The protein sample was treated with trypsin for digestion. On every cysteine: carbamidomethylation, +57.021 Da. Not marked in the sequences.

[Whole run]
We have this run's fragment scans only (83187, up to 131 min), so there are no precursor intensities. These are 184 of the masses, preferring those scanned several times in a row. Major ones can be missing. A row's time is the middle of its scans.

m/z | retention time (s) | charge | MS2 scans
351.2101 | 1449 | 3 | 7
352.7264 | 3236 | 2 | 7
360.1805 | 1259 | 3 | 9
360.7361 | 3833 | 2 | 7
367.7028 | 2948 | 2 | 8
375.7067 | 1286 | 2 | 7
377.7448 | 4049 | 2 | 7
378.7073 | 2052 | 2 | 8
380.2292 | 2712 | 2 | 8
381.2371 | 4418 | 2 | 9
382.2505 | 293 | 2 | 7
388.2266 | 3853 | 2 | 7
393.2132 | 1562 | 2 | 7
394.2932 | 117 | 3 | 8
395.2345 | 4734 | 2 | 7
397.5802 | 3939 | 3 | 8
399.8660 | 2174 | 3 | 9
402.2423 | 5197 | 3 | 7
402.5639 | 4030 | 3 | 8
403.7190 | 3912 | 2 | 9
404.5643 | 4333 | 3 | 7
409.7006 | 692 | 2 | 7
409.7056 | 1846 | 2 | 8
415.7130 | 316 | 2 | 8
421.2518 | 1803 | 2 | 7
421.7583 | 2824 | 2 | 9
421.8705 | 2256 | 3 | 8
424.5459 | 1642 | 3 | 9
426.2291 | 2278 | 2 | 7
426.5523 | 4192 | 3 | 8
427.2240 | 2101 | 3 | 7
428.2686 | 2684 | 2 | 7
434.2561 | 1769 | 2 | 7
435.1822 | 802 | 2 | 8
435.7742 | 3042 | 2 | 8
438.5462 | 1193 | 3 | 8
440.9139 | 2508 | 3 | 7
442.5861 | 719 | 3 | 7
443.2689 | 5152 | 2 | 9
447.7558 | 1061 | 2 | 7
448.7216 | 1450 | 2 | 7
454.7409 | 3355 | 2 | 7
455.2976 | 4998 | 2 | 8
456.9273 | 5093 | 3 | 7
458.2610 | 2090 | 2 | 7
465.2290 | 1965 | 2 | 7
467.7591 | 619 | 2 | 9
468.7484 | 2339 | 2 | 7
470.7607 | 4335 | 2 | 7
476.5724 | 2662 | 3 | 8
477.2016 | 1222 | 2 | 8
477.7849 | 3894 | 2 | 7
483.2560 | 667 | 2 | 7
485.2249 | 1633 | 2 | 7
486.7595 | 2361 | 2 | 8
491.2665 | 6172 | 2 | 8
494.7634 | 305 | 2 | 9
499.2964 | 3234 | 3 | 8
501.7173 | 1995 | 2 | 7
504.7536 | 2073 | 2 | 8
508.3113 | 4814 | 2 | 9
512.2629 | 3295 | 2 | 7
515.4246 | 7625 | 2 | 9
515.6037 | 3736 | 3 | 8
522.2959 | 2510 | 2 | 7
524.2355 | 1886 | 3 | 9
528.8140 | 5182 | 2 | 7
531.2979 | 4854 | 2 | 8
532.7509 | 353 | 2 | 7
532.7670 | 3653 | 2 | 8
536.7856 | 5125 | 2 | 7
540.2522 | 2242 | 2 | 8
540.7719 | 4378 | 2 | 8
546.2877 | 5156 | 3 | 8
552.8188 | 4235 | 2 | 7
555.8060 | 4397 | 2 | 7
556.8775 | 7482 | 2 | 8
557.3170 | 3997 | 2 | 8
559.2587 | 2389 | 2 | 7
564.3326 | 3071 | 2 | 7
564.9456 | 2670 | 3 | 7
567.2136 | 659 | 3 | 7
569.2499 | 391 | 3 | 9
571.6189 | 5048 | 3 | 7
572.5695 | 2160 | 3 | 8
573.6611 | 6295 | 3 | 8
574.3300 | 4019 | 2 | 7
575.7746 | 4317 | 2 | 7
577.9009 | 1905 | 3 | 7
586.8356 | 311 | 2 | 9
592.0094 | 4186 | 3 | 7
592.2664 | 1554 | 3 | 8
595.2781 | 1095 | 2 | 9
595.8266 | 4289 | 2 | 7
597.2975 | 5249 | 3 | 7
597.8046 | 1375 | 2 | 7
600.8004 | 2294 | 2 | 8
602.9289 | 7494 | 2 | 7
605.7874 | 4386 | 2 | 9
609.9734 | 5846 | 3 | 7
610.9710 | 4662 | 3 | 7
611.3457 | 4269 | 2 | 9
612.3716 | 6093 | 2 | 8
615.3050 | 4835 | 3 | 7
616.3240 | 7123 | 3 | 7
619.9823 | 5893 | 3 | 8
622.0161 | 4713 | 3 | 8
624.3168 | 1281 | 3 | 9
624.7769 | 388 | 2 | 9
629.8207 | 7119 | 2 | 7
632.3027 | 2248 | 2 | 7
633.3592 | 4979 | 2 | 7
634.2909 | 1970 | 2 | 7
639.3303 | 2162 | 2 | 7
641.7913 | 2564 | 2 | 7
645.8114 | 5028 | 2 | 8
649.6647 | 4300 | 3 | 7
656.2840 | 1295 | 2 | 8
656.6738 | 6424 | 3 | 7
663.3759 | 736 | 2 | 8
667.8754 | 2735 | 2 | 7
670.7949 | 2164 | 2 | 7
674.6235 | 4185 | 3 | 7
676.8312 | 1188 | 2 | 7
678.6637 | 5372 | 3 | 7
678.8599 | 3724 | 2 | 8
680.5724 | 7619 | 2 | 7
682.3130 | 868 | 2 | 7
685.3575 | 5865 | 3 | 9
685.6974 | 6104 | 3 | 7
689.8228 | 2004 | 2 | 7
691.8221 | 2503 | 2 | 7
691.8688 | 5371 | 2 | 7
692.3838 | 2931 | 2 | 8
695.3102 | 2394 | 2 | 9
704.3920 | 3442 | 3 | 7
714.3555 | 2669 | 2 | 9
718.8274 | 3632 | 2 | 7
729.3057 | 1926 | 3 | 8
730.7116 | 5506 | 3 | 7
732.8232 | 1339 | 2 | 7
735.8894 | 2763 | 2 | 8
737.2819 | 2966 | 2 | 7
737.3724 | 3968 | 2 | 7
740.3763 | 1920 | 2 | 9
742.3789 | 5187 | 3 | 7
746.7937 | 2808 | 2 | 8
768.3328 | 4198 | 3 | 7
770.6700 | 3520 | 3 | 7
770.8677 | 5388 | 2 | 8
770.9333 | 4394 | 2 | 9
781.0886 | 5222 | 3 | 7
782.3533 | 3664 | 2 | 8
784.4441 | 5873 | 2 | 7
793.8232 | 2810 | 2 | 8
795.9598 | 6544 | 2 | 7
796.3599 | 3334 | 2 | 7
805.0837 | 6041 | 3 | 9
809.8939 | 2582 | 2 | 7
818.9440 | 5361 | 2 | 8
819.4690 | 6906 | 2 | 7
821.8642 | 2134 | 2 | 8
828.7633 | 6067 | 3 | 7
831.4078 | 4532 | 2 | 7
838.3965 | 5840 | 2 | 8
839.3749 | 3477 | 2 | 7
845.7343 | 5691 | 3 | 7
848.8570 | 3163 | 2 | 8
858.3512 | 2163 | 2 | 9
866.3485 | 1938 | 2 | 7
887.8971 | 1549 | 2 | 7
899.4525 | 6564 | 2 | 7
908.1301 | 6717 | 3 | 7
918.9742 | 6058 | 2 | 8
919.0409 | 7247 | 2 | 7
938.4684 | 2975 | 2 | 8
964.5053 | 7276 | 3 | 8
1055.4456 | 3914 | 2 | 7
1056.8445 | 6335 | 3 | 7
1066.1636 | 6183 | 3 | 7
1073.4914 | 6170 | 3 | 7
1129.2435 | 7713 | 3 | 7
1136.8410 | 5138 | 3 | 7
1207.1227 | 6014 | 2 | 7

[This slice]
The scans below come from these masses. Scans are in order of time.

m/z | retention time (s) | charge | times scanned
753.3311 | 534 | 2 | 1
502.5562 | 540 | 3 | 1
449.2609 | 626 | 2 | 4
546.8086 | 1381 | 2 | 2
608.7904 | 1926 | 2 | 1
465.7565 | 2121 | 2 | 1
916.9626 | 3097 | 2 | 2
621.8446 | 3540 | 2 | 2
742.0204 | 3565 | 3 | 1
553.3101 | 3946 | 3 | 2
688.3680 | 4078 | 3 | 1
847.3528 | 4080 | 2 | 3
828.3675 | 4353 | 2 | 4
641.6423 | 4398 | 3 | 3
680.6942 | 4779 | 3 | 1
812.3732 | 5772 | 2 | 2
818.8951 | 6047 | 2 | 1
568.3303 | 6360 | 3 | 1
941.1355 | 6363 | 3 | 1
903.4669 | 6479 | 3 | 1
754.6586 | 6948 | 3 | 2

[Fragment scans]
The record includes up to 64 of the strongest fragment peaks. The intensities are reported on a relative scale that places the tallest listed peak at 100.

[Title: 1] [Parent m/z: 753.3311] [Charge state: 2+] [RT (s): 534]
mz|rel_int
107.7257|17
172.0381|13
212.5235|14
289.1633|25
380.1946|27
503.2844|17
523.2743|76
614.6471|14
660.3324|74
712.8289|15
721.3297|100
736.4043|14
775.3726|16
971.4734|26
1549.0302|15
Sequence: GESM(+15.99)NPVDHPHGGR (prob. 0.90)
Peak labels:
* 289.1633 = y3
* 523.2743 = y5
* 660.3324 = y6
* 721.3297 = parent-CH4SO++
* 775.3726 = y7
* 971.4734 = y9

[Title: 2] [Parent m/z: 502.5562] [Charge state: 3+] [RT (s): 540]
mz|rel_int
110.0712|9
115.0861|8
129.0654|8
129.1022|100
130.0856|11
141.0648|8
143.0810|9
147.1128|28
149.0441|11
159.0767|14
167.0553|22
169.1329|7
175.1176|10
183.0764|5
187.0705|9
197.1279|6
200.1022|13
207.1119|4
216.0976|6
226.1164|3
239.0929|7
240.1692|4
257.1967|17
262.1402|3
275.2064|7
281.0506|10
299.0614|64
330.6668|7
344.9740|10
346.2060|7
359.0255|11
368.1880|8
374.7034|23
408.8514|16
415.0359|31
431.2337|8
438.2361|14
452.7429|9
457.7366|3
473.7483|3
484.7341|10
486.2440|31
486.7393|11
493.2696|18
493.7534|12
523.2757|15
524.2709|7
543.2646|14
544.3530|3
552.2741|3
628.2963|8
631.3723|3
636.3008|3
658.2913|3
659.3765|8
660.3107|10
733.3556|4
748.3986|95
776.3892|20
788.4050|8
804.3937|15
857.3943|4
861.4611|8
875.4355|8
Sequence: GESM(+15.99)NPVDHPHGGR (prob. 0.90)
Peak labels:
* 110.0712 = imm(H)
* 159.0767 = a2
* 175.1176 = y1
* 187.0705 = b2
* 262.1402 = y5++
* 330.6668 = y6++
* 486.2440 = y9++
* 523.2757 = y5
* 543.2646 = y10++
* 628.2963 = y12-CH4SO++
* 660.3107 = y12++
* 857.3943 = y8-NH3

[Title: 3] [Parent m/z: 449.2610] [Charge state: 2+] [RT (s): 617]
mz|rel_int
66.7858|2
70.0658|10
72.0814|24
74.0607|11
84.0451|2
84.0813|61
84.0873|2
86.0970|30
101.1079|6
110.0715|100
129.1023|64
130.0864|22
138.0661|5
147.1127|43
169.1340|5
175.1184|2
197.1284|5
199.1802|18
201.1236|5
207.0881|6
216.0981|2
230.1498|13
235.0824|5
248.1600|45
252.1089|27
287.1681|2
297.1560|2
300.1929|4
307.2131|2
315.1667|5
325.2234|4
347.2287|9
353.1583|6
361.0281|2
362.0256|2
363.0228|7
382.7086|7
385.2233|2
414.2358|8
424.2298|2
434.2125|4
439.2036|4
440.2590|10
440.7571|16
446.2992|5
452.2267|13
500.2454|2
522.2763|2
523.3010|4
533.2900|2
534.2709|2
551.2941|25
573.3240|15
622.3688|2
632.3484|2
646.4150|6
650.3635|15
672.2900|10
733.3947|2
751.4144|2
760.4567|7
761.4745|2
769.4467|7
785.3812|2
Sequence: HNTVVVTK (prob. 0.99)
Peak labels:
* 72.0814 = imm(V)
* 74.0607 = imm(T)
* 84.0813 = imm(K-NH3)
* 101.1079 = imm(K)
* 110.0715 = imm(H)
* 129.1023 = y1-H2O
* 130.0864 = y1-NH3
* 147.1127 = y1
* 201.1236 = int TV
* 216.0981 = int NT
* 230.1498 = y2-H2O
* 235.0824 = b2-NH3
* 248.1600 = y2
* 252.1089 = b2
* 297.1560 = int NTV-H2O
* 300.1929 = int TVV
* 315.1667 = int NTV
* 347.2287 = y3
* 353.1583 = b3
* 414.2358 = int NTVV
* 424.2298 = a4
* 434.2125 = b4-H2O
* 440.2590 = parent-H2O++
* 446.2992 = y4
* 452.2267 = b4
* 523.3010 = a5
* 533.2900 = b5-H2O
* 534.2709 = b5-NH3
* 551.2941 = b5
* 622.3688 = a6
* 632.3484 = b6-H2O
* 646.4150 = y6
* 650.3635 = b6
* 733.3947 = b7-H2O
* 751.4144 = b7
* 760.4567 = y7

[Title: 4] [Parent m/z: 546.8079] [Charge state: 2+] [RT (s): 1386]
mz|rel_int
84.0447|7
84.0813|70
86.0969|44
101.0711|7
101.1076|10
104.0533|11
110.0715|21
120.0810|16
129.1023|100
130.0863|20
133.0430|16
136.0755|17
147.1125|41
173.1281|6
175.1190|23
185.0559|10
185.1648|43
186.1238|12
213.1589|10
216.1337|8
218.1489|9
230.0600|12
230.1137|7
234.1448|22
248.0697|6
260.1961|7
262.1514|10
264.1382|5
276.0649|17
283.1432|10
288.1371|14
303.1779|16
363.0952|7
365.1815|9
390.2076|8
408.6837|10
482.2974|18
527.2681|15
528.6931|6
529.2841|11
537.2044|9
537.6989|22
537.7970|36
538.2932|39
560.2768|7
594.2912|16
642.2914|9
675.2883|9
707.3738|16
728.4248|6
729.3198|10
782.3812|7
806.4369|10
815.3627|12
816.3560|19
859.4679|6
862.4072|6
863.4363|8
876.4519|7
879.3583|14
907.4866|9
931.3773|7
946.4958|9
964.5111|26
Sequence: KGTVLTQMSK (prob. 0.99)
Peak labels:
* 84.0447 = imm(Q-NH3)
* 84.0813 = imm(K-NH3)
* 86.0969 = imm(L/I)
* 101.0711 = imm(Q)
* 101.1076 = a1
* 104.0533 = imm(M)
* 129.1023 = y1-H2O
* 130.0863 = y1-NH3
* 147.1125 = y1
* 186.1238 = b2
* 216.1337 = y2-H2O
* 234.1448 = y2
* 365.1815 = y3
* 482.2974 = b5-NH3
* 537.7970 = parent-H2O++
* 538.2932 = parent-NH3++
* 594.2912 = y5
* 707.3738 = y6
* 728.4248 = b7
* 806.4369 = y7
* 859.4679 = b8
* 907.4866 = y8
* 946.4958 = b9
* 964.5111 = y9

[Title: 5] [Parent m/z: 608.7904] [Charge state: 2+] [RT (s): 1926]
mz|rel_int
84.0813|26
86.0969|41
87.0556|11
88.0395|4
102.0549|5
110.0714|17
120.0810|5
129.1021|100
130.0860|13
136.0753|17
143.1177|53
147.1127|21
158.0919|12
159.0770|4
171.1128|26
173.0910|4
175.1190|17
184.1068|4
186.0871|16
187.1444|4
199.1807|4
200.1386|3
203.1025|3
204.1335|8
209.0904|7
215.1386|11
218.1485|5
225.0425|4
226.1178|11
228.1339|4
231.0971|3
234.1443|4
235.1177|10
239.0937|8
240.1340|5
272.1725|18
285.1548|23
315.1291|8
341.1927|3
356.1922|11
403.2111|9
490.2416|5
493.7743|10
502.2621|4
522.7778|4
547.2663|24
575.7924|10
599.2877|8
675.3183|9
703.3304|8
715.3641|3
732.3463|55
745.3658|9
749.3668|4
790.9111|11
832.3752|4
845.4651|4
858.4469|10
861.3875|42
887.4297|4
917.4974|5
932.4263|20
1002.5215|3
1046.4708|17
Sequence: unknown

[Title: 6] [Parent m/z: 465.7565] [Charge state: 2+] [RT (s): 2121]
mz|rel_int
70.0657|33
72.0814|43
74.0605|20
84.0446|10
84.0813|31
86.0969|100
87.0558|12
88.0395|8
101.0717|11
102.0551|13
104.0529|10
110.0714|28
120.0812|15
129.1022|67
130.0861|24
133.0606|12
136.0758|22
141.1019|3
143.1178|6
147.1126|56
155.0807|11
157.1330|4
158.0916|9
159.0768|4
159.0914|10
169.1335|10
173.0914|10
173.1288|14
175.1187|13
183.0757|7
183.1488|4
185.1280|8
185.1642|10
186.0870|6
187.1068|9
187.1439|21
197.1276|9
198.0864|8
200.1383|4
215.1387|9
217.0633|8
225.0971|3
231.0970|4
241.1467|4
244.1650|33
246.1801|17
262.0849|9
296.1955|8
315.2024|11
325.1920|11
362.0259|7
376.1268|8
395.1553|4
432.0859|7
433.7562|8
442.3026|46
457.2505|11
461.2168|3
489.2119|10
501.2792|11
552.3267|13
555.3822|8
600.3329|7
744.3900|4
Sequence: M(+15.99)NNIPVVK (prob. 0.98)
Peak labels:
* 70.0657 = imm(P)
* 72.0814 = imm(V)
* 84.0813 = imm(K-NH3)
* 86.0969 = imm(L/I)
* 87.0558 = imm(N)
* 104.0529 = imm(M)
* 129.1022 = y1-H2O
* 130.0861 = y1-NH3
* 147.1126 = y1
* 198.0864 = b2-CH4SO
* 246.1801 = y2
* 262.0849 = b2
* 296.1955 = int PVV
* 376.1268 = b3
* 433.7562 = parent-CH4SO++
* 442.3026 = y4
* 461.2168 = a4
* 489.2119 = b4
* 555.3822 = y5

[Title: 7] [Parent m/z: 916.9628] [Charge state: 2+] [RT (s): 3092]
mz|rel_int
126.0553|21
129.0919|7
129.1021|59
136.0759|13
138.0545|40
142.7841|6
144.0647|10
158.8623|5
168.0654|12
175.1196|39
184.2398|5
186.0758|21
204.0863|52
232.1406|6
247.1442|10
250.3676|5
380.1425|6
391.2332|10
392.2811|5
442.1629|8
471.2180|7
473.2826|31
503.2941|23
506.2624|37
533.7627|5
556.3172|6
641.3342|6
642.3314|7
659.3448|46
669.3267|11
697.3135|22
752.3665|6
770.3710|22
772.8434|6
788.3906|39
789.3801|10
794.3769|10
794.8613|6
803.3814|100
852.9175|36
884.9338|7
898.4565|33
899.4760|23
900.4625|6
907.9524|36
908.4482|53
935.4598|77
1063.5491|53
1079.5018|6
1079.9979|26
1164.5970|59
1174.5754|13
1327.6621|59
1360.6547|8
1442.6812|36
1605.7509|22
Sequence: KVYDYTKFEGEGAAVR (prob. 0.99)
Peak labels:
* 136.0759 = imm(Y)
* 175.1196 = y1
* 380.1425 = int DYT
* 391.2332 = b3
* 442.1629 = int YDY
* 473.2826 = y5
* 506.2624 = b4
* 641.3342 = y7-H2O
* 659.3448 = y7
* 669.3267 = b5
* 752.3665 = b6-H2O
* 770.3710 = b6
* 788.3906 = y8
* 794.3769 = y14-H2O++
* 794.8613 = y14-NH3++
* 803.3814 = y14++
* 852.9175 = y15++
* 898.4565 = b7
* 907.9524 = parent-H2O++
* 908.4482 = parent-NH3++
* 935.4598 = y9
* 1063.5491 = y10
* 1164.5970 = y11
* 1174.5754 = b9
* 1327.6621 = y12
* 1360.6547 = b11
* 1442.6812 = y13
* 1605.7509 = y14

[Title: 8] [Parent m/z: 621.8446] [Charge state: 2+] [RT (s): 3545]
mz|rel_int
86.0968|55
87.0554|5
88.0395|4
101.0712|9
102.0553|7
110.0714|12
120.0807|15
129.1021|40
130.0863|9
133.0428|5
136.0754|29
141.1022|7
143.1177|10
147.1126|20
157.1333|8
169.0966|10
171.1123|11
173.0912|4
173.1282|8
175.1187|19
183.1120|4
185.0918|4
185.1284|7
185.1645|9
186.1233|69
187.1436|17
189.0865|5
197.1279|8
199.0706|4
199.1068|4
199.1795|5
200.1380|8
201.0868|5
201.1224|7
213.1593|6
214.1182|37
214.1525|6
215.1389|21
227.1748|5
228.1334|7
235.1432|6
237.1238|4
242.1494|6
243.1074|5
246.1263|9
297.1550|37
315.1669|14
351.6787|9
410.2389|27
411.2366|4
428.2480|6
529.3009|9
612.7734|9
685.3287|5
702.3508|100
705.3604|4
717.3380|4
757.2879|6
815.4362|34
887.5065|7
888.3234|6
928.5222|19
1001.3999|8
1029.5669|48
Sequence: NVTLLPNTSGAR (prob. 0.90)
Peak labels:
* 86.0968 = imm(L/I)
* 87.0554 = a1
* 173.1282 = int VT-CO
* 175.1187 = y1
* 183.1120 = int VT-H2O
* 186.1233 = a2
* 187.1436 = int TL-CO
* 189.0865 = int TS
* 197.1279 = int TL-H2O
* 199.1795 = int LL-CO
* 201.1224 = int VT
* 214.1182 = b2
* 215.1389 = int TL
* 227.1748 = int LL
* 297.1550 = b3-H2O
* 315.1669 = b3
* 351.6787 = y7++
* 410.2389 = b4-H2O
* 428.2480 = b4
* 685.3287 = y7-NH3
* 702.3508 = y7
* 815.4362 = y8
* 928.5222 = y9
* 1029.5669 = y10

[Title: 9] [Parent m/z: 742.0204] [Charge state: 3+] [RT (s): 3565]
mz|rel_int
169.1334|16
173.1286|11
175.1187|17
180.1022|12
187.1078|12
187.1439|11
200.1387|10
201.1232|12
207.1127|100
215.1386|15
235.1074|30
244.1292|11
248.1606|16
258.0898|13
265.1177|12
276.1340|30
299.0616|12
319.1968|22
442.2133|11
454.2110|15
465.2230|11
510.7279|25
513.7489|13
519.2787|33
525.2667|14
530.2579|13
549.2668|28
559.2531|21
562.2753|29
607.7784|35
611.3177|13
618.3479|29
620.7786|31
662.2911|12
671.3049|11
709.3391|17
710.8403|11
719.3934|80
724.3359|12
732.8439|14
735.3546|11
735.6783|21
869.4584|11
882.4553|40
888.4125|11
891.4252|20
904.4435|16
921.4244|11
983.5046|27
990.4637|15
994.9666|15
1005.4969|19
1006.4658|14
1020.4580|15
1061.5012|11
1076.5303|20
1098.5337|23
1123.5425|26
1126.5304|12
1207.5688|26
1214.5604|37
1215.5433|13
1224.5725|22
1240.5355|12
Sequence: SFDKAKEDGFDTYTVAEATK as its M+1 isotope (prob. 0.99)
Peak labels:
* 173.1286 = int TV-CO
* 200.1387 = int KA
* 201.1232 = int TV
* 207.1127 = a2
* 235.1074 = b2
* 244.1292 = int DK
* 248.1606 = y2
* 265.1177 = int TY
* 319.1968 = y3
* 519.2787 = y5
* 549.2668 = b5
* 618.3479 = y6
* 620.7786 = b11++
* 662.2911 = b12-H2O++
* 671.3049 = b12++
* 709.3391 = y13++
* 719.3934 = y7
* 735.6783 = parent-H2O+++
* 882.4553 = y8
* 888.4125 = b16++
* 921.4244 = b8
* 983.5046 = y9
* 994.9666 = y18++
* 1098.5337 = y10
* 1240.5355 = b11

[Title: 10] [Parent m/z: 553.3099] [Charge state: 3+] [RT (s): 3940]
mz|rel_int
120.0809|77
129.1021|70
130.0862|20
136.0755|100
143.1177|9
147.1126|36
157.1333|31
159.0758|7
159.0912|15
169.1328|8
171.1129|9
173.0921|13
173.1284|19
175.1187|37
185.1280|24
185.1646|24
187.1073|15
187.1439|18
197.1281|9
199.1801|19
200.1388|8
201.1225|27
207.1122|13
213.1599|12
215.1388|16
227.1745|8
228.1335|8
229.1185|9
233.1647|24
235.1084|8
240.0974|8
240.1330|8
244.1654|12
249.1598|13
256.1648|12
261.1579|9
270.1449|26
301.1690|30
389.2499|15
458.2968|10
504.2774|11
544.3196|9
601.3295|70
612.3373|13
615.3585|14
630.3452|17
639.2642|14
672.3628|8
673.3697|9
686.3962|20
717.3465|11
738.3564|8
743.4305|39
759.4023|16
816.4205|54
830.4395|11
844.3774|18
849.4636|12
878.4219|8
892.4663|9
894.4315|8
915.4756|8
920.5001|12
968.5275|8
Sequence: KVSDVTLVGSAPDITR (prob. 0.99)
Peak labels:
* 175.1187 = y1
* 301.1690 = y5++
* 389.2499 = y3
* 504.2774 = y4
* 601.3295 = y5
* 612.3373 = b6-H2O
* 630.3452 = b6
* 672.3628 = y6
* 743.4305 = b7
* 759.4023 = y7
* 816.4205 = y8

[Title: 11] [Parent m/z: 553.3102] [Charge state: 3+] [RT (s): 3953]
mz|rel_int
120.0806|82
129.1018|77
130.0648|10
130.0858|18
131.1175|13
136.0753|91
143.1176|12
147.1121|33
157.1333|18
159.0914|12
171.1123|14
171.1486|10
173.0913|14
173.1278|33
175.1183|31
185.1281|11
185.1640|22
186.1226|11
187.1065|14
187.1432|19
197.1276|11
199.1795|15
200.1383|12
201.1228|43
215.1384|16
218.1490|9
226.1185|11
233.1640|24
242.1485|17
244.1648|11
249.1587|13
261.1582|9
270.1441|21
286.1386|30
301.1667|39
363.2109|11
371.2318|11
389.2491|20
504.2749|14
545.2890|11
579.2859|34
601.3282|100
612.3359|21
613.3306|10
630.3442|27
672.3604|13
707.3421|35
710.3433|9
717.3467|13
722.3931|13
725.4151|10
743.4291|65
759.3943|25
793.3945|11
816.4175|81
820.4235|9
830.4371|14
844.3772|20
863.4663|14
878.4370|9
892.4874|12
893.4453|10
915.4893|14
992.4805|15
The same precursor as scan 10 and at about the same time. Recurring here: that scan's y1, y3, y4, y5, y5++, y6, y7 and y8.
Sequence: KVSDVTLVGSAPDITR (prob. 0.99)
Peak labels:
* 175.1183 = y1
* 186.1226 = y3-H2O++
* 301.1667 = y5++
* 363.2109 = b7-H2O++
* 389.2491 = y3
* 504.2749 = y4
* 601.3282 = y5
* 612.3359 = b6-H2O
* 630.3442 = b6
* 672.3604 = y6
* 725.4151 = b7-H2O
* 743.4291 = b7
* 759.3943 = y7
* 816.4175 = y8
* 915.4893 = y9

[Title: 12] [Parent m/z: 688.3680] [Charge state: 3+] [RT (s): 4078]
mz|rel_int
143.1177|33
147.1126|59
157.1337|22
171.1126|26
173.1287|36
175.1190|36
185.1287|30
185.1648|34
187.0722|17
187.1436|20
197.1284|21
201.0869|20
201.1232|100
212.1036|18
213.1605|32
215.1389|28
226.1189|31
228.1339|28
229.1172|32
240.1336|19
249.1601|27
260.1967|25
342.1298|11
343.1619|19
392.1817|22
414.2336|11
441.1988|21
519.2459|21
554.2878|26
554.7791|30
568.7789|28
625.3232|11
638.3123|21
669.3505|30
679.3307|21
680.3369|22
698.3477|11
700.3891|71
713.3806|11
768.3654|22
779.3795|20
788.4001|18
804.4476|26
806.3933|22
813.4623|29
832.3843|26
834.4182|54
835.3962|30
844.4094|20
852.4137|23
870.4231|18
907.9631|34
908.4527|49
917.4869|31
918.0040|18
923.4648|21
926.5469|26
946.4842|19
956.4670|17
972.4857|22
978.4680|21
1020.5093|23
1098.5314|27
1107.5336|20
Sequence: DLYEKHHNVILPDEVLK as its M+1 isotope (prob. 0.99)
Peak labels:
* 147.1126 = y1
* 201.1232 = a2
* 229.1172 = b2
* 260.1967 = y2
* 342.1298 = int PDE
* 392.1817 = b3
* 441.1988 = int PDEV
* 519.2459 = b8++
* 568.7789 = b9++
* 625.3232 = b10++
* 700.3891 = y6
* 768.3654 = b6-H2O
* 779.3795 = b13-NH3++
* 813.4623 = y7
* 852.4137 = b14++
* 917.4869 = y15++
* 926.5469 = y8

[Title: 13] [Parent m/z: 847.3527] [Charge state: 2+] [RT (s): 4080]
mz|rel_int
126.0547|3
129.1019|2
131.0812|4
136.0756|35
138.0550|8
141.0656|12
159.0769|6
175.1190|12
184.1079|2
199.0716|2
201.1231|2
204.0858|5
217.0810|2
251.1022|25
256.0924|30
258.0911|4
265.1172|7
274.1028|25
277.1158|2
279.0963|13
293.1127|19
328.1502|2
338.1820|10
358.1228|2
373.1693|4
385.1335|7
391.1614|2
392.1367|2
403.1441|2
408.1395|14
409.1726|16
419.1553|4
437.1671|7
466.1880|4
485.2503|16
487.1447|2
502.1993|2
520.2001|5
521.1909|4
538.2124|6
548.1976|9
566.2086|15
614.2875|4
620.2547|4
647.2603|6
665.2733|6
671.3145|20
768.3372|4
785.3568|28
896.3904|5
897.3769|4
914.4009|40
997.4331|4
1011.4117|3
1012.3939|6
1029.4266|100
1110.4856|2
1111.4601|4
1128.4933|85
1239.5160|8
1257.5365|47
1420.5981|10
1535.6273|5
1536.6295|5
Sequence: GTDYEVDENGEFYR (prob. 0.99)
Peak labels:
* 131.0812 = a2
* 136.0756 = imm(Y)
* 141.0656 = b2-H2O
* 159.0769 = b2
* 175.1190 = y1
* 199.0716 = int TD-H2O
* 217.0810 = int TD
* 251.1022 = int DY-CO
* 256.0924 = b3-H2O
* 265.1172 = int YE-CO
* 274.1028 = b3
* 277.1158 = int EF
* 279.0963 = int DY
* 293.1127 = int YE
* 338.1820 = y2
* 408.1395 = int DYE
* 409.1726 = a4
* 419.1553 = b4-H2O
* 437.1671 = b4
* 485.2503 = y3
* 538.2124 = a5
* 548.1976 = b5-H2O
* 566.2086 = b5
* 614.2875 = y4
* 647.2603 = b6-H2O
* 665.2733 = b6
* 671.3145 = y5
* 768.3372 = y6-NH3
* 785.3568 = y6
* 896.3904 = y7-H2O
* 897.3769 = y7-NH3
* 914.4009 = y7
* 1011.4117 = y8-H2O
* 1012.3939 = y8-NH3
* 1029.4266 = y8
* 1110.4856 = y9-H2O
* 1111.4601 = y9-NH3
* 1128.4933 = y9
* 1239.5160 = y10-H2O
* 1257.5365 = y10
* 1420.5981 = y11
* 1535.6273 = y12
* 1536.6295 = y12 13C

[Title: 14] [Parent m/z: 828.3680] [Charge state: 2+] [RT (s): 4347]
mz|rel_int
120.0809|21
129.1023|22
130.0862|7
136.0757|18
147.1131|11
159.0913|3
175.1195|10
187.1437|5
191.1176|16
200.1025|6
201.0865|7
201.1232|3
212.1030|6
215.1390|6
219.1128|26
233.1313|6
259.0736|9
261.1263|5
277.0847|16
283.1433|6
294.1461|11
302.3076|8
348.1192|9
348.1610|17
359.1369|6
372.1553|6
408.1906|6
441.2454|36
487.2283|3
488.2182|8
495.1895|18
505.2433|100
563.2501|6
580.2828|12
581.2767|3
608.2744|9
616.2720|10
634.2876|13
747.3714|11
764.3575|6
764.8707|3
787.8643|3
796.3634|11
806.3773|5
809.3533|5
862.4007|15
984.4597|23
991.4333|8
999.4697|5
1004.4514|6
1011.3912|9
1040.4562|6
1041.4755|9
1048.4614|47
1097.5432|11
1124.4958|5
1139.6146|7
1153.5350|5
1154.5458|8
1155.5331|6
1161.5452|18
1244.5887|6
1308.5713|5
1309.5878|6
Sequence: FAEM(+15.99)LGEDLEPNM(+15.99)K (prob. 0.99)
Peak labels:
* 120.0809 = imm(F)
* 129.1023 = y1-H2O
* 130.0862 = y1-NH3
* 147.1131 = y1
* 191.1176 = a2
* 201.0865 = int AE
* 212.1030 = int PN
* 219.1128 = b2
* 233.1313 = int M(+15.99)L-CO
* 259.0736 = int EM(+15.99)-H2O
* 261.1263 = int M(+15.99)L
* 277.0847 = int EM(+15.99)
* 294.1461 = y2
* 359.1369 = int PNM(+15.99)
* 408.1906 = y3
* 441.2454 = y4-CH4SO
* 488.2182 = y4-NH3
* 495.1895 = b4
* 505.2433 = y4
* 580.2828 = a5
* 581.2767 = y10++
* 608.2744 = b5
* 616.2720 = y5-H2O
* 634.2876 = y5
* 747.3714 = y6
* 796.3634 = parent-CH4SO++
* 862.4007 = y7
* 984.4597 = y9-CH4SO
* 991.4333 = y8
* 1048.4614 = y9
* 1097.5432 = y10-CH4SO
* 1161.5452 = y10
* 1244.5887 = y11-CH4SO
* 1308.5713 = y11

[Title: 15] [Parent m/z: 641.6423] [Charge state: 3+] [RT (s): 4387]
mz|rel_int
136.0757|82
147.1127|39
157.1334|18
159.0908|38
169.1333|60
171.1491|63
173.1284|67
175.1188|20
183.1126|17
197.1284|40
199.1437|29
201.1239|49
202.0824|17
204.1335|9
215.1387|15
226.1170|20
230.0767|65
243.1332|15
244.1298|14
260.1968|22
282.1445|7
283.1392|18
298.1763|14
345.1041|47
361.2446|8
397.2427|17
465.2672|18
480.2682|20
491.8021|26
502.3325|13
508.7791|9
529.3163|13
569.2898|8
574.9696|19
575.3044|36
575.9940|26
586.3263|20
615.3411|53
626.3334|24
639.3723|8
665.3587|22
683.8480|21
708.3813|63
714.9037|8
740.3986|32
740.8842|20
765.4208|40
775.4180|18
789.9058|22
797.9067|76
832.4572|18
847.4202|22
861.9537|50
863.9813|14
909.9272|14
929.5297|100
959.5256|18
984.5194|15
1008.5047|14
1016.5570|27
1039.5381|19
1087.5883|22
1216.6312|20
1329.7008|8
Sequence: NDDYWGDKPGVDTVTIK (prob. 0.99)
Peak labels:
* 136.0757 = imm(Y)
* 147.1127 = y1
* 159.0908 = imm(W)
* 202.0824 = a2
* 230.0767 = b2
* 260.1968 = y2
* 345.1041 = b3
* 361.2446 = y3
* 465.2672 = y9++
* 529.3163 = y10++
* 569.2898 = int PGVDTV
* 615.3411 = y12++
* 708.3813 = y13++
* 789.9058 = y14++
* 847.4202 = y15++
* 929.5297 = y9

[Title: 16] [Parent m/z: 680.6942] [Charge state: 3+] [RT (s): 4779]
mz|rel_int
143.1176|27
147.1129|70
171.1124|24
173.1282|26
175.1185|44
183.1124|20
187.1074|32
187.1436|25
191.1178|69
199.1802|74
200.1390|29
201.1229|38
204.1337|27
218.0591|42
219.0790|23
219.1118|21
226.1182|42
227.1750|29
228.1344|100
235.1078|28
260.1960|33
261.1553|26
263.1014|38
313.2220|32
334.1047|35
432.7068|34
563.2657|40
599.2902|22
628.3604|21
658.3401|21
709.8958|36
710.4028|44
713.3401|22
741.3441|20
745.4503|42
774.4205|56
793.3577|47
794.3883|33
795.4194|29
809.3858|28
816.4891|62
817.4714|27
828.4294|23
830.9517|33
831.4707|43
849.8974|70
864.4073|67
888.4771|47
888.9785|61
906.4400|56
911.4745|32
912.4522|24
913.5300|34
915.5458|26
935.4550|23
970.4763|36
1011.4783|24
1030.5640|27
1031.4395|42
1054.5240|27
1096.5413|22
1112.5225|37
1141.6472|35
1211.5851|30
Sequence: AFDKKEQYDVADAISIVK (prob. 0.90)
Peak labels:
* 147.1129 = y1
* 191.1178 = a2
* 219.1118 = b2
* 563.2657 = b9++
* 741.3441 = b13++
* 745.4503 = y7
* 816.4891 = y8
* 911.4745 = y16++
* 915.5458 = y9
* 1030.5640 = y10
Likely interfering peptide: VGDDVDVKVTFPEEYQAK (3+, m/z 680.34): y7 864.4073, y8 1011.4783, y9 1112.5225, y10 1211.5851

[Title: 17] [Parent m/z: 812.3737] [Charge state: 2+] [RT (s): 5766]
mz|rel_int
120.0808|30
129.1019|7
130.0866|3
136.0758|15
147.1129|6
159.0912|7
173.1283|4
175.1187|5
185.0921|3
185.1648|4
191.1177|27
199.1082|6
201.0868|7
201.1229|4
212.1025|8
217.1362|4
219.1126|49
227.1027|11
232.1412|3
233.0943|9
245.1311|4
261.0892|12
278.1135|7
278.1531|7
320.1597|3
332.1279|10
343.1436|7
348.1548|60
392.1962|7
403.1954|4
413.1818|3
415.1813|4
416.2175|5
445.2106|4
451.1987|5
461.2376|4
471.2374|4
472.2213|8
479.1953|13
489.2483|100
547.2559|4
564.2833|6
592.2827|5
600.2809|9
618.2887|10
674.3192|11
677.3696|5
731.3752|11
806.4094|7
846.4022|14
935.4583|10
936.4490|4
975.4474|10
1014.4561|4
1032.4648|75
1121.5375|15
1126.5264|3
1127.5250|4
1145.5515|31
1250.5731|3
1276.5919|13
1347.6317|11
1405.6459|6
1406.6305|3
Compared with scan 14, the neutral mass is about 31.99 Da lighter. Recurring here: scan 14's b2 and y1. Moved by the same mass: that scan's y11 to 1276.5919.
Sequence: FAEMLGEDLEPNMK (prob. 0.99)
Peak labels:
* 120.0808 = imm(F)
* 129.1019 = y1-H2O
* 130.0866 = y1-NH3
* 147.1129 = y1
* 191.1177 = a2
* 199.1082 = int EP-CO
* 201.0868 = int AE
* 212.1025 = int PN
* 217.1362 = int ML-CO
* 219.1126 = b2
* 227.1027 = int EP
* 233.0943 = int EM-CO
* 245.1311 = int ML
* 261.0892 = int EM
* 278.1531 = y2
* 320.1597 = a3
* 332.1279 = int AEM
* 343.1436 = int PNM
* 348.1548 = b3
* 392.1962 = y3
* 415.1813 = int LGED
* 445.2106 = int AEML
* 451.1987 = a4
* 471.2374 = y4-H2O
* 472.2213 = y4-NH3
* 479.1953 = b4
* 489.2483 = y4
* 564.2833 = a5
* 592.2827 = b5
* 600.2809 = y5-H2O
* 618.2887 = y5
* 731.3752 = y6
* 846.4022 = y7
* 975.4474 = y8
* 1014.4561 = y9-H2O
* 1032.4648 = y9
* 1145.5515 = y10
* 1276.5919 = y11

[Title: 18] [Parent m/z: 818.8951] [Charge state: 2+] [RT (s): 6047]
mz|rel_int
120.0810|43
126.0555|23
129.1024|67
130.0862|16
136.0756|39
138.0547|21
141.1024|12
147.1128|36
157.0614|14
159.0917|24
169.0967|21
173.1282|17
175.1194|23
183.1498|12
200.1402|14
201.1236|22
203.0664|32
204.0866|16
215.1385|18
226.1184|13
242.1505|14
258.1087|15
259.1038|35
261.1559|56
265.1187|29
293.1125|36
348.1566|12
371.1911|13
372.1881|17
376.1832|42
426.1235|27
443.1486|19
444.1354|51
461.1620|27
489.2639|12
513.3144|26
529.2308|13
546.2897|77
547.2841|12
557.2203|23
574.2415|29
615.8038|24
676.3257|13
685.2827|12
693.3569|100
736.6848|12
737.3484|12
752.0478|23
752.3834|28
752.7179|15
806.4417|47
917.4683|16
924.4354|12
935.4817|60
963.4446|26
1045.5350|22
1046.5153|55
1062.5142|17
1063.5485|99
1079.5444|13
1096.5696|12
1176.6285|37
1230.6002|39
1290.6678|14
Sequence: SDSGNIQEIFGLDNK (prob. 0.99)
Peak labels:
* 120.0810 = imm(F)
* 129.1024 = y1-H2O
* 130.0862 = y1-NH3
* 147.1128 = y1
* 203.0664 = b2
* 242.1505 = int IQ
* 258.1087 = int QE
* 259.1038 = int SGN
* 261.1559 = y2
* 371.1911 = int IQE
* 372.1881 = int SGNI
* 376.1832 = y3
* 443.1486 = b5-H2O
* 444.1354 = b5-NH3
* 461.1620 = b5
* 489.2639 = y4
* 546.2897 = y5
* 557.2203 = b6-NH3
* 574.2415 = b6
* 676.3257 = y6-NH3
* 685.2827 = b7-NH3
* 693.3569 = y6
* 806.4417 = y7
* 917.4683 = y8-H2O
* 935.4817 = y8
* 1045.5350 = y9-H2O
* 1046.5153 = y9-NH3
* 1063.5485 = y9
* 1176.6285 = y10
* 1290.6678 = y11

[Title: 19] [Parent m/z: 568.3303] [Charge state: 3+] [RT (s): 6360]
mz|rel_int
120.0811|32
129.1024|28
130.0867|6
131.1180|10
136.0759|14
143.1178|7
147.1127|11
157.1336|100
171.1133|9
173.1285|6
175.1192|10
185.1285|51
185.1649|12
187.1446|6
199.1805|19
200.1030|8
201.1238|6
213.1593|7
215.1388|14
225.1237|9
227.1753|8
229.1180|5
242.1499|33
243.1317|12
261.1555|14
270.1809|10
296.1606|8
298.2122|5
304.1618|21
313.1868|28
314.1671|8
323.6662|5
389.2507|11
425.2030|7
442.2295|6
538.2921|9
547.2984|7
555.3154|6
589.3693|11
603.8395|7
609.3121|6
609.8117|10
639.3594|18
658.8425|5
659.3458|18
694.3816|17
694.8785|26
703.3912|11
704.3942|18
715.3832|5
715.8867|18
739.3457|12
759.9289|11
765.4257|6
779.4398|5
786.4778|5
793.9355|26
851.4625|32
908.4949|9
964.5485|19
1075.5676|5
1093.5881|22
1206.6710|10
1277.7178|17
Sequence: AIIQAIEIFDSIKNK (prob. 0.99)
Peak labels:
* 120.0811 = imm(F)
* 129.1024 = y1-H2O
* 130.0867 = y1-NH3
* 147.1127 = y1
* 157.1336 = a2
* 173.1285 = int SI-CO
* 185.1285 = b2
* 199.1805 = int II-CO
* 200.1030 = int QA
* 201.1238 = int SI
* 215.1388 = int IE-CO
* 225.1237 = int IE-H2O
* 227.1753 = int II
* 242.1499 = int IQ
* 243.1317 = int IE
* 261.1555 = y2
* 298.2122 = b3
* 313.1868 = int IQA
* 389.2507 = y3
* 442.2295 = int QAIE
* 538.2921 = y9-H2O++
* 547.2984 = y9++
* 589.3693 = y5
* 603.8395 = y10++
* 639.3594 = y11++
* 694.3816 = y12-H2O++
* 694.8785 = y12-NH3++
* 703.3912 = y12++
* 704.3942 = y6
* 759.9289 = y13++
* 851.4625 = y7
* 964.5485 = y8
* 1093.5881 = y9
* 1206.6710 = y10
* 1277.7178 = y11

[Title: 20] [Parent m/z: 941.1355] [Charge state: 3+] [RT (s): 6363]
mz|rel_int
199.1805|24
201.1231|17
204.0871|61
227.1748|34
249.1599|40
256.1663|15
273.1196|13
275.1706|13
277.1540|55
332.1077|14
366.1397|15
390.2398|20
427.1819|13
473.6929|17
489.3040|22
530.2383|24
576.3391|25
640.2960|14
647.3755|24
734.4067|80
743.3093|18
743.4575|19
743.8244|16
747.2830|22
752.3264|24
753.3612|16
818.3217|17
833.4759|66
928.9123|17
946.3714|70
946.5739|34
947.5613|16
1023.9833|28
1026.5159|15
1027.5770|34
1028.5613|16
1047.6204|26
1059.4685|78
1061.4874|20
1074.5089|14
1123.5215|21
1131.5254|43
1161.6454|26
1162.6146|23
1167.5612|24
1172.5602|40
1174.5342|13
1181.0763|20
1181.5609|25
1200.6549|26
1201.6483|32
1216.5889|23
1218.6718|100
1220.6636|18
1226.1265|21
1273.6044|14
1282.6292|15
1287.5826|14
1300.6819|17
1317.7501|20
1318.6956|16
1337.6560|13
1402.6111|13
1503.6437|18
Sequence: SNNHMYAQIIDDTVGNTLVSASTLEK (prob. 0.75)
Peak labels:
* 273.1196 = int GNT
* 332.1077 = int DDT
* 473.6929 = b8++
* 530.2383 = b9++
* 743.3093 = b13-H2O++
* 743.8244 = b13-NH3++
* 747.2830 = b6
* 752.3264 = b13++
* 818.3217 = b7
* 928.9123 = b17-H2O++
* 946.3714 = b8
* 1059.4685 = b9
* 1162.6146 = y11
* 1172.5602 = b10
* 1201.6483 = y12-H2O
* 1273.6044 = b24++
* 1287.5826 = b11
* 1300.6819 = y13-H2O
* 1318.6956 = y13
* 1402.6111 = b12
* 1503.6437 = b13

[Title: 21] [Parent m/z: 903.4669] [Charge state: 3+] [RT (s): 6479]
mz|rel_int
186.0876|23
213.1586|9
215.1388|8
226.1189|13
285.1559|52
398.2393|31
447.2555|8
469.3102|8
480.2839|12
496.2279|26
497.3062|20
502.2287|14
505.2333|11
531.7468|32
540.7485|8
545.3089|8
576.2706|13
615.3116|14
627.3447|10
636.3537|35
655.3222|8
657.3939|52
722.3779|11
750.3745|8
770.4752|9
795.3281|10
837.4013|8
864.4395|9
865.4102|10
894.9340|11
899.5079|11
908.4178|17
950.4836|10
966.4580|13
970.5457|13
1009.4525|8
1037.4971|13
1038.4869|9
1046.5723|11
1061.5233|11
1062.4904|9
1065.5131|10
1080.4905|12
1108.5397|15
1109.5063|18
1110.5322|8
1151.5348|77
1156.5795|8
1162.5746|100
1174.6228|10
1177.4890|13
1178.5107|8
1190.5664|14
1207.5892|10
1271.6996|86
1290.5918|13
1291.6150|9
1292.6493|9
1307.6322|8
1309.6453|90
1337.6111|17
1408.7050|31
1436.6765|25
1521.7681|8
Sequence: HGVEEENITAAWVPGAFEIPITAQK as its M+1 isotope (prob. 0.50); or HGVEEENITAAWVPGAFEIPLTAQK as its M+1 isotope (prob. 0.50)
The I/L forms fit the peaks equally well.
Peak labels, assuming the first:
* 215.1388 = int IT
* 226.1189 = int PGA
* 447.2555 = y4
* 496.2279 = b9-H2O++
* 502.2287 = int PGAFE
* 505.2333 = b9++
* 531.7468 = b10-H2O++
* 540.7485 = b10++
* 576.2706 = b11++
* 615.3116 = int PGAFEI
* 627.3447 = y12-H2O++
* 636.3537 = y12++
* 657.3939 = y6
* 770.4752 = y7
* 795.3281 = b7
* 899.5079 = y8
* 908.4178 = b8
* 1009.4525 = b9
* 1062.4904 = b10-H2O
* 1065.5131 = b20-H2O++
* 1080.4905 = b10
* 1151.5348 = b11
* 1271.6996 = y12
* 1337.6111 = b12
* 1436.6765 = b13

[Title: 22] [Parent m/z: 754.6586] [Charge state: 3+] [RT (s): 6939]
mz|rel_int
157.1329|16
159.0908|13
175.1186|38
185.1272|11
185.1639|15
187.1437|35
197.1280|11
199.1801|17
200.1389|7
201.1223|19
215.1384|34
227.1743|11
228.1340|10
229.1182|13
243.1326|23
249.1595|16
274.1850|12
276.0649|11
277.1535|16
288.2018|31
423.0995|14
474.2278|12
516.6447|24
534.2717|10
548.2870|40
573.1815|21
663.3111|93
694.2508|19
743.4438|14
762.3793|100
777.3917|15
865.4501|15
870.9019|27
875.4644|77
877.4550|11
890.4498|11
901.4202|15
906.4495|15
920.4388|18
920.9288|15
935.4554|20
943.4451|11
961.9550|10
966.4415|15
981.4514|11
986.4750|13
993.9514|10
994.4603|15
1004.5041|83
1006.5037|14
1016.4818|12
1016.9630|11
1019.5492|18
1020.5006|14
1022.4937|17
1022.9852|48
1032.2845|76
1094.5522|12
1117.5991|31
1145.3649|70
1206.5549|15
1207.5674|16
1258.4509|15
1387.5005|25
Sequence: CDM(+15.99)VDDEELLELVEMEVR plus a sodium ion in place of a proton (+21.982 Da), site not determined (prob. 0.90)
Peak labels:
* 175.1186 = y1
* 199.1801 = int LL-CO
* 201.1223 = int VE-CO
* 215.1384 = int EL-CO
* 227.1743 = int LL
* 229.1182 = int VE
* 243.1326 = int EL
* 274.1850 = y2
* 276.0649 = b2
* 423.0995 = b3
* 534.2717 = y4
* 663.3111 = y5
* 762.3793 = y6
* 870.9019 = y14++
* 875.4644 = y7
* 920.4388 = y15++
* 961.9550 = y16-CH4SO++
* 993.9514 = y16++
* 994.4603 = y16++ 13C
* 1004.5041 = y8
* 1032.2845 = b8
* 1117.5991 = y9
* 1145.3649 = b9
* 1258.4509 = b10
* 1387.5005 = b11

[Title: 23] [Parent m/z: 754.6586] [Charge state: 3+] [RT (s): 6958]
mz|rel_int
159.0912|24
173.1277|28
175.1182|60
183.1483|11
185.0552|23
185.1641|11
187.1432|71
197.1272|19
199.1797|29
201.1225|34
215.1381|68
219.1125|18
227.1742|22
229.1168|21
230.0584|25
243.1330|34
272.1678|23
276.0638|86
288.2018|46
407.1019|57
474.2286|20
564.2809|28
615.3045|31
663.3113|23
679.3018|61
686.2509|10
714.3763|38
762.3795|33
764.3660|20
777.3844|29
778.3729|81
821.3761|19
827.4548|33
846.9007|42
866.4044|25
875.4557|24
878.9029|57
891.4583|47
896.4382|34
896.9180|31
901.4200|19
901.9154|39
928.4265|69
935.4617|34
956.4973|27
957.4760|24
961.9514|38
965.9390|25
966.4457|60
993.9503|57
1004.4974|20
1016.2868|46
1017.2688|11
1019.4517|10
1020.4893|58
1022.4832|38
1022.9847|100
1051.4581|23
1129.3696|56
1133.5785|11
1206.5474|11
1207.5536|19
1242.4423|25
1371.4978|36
The same precursor as scan 22 and at about the same time. A modification may sit on another residue here, which would move the fragments between the two sites. Recurring here: scan 22's b2, y1 and y16++.
Sequence: CDMVDDEELLELVEM(+15.99)EVR with a sodium ion in place of a proton (+21.982 Da); the site is not settled (prob. 0.90)
Peak labels:
* 175.1182 = y1
* 276.0638 = b2
* 407.1019 = b3
* 615.3045 = y5-CH4SO
* 679.3018 = y5
* 714.3763 = y6-CH4SO
* 778.3729 = y6
* 821.3761 = y13++
* 827.4548 = y7-CH4SO
* 878.9029 = y14++
* 891.4583 = y7
* 928.4265 = y15++
* 956.4973 = y8-CH4SO
* 961.9514 = y16-CH4SO++
* 993.9503 = y16++
* 1016.2868 = b8
* 1020.4893 = y8
* 1051.4581 = y17++
* 1129.3696 = b9
* 1133.5785 = y9
* 1242.4423 = b10
* 1371.4978 = b11

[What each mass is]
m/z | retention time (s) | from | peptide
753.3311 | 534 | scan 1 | GESM(+15.99)NPVDHPHGGR
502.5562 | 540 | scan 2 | GESM(+15.99)NPVDHPHGGR
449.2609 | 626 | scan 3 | HNTVVVTK
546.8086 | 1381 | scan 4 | KGTVLTQMSK
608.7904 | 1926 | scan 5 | unlabelled
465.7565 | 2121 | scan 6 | M(+15.99)NNIPVVK
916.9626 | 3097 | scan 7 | KVYDYTKFEGEGAAVR
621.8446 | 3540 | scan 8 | NVTLLPNTSGAR
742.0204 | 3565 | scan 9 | SFDKAKEDGFDTYTVAEATK as its M+1 isotope
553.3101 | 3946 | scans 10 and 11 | KVSDVTLVGSAPDITR
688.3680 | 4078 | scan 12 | DLYEKHHNVILPDEVLK as its M+1 isotope
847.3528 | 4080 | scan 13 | GTDYEVDENGEFYR
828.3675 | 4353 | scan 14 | FAEM(+15.99)LGEDLEPNM(+15.99)K
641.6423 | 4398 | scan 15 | NDDYWGDKPGVDTVTIK
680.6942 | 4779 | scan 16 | AFDKKEQYDVADAISIVK
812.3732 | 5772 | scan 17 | FAEMLGEDLEPNMK
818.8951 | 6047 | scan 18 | SDSGNIQEIFGLDNK
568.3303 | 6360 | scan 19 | AIIQAIEIFDSIKNK
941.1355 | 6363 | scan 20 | SNNHMYAQIIDDTVGNTLVSASTLEK (uncertain)
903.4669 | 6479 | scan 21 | HGVEEENITAAWVPGAFEIPITAQK as its M+1 isotope (I or L uncertain)
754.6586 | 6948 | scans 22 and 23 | CDMVDDEELLELVEM(+15.99)EVR, carrying a sodium ion in place of a proton (+21.982 Da) at an undetermined site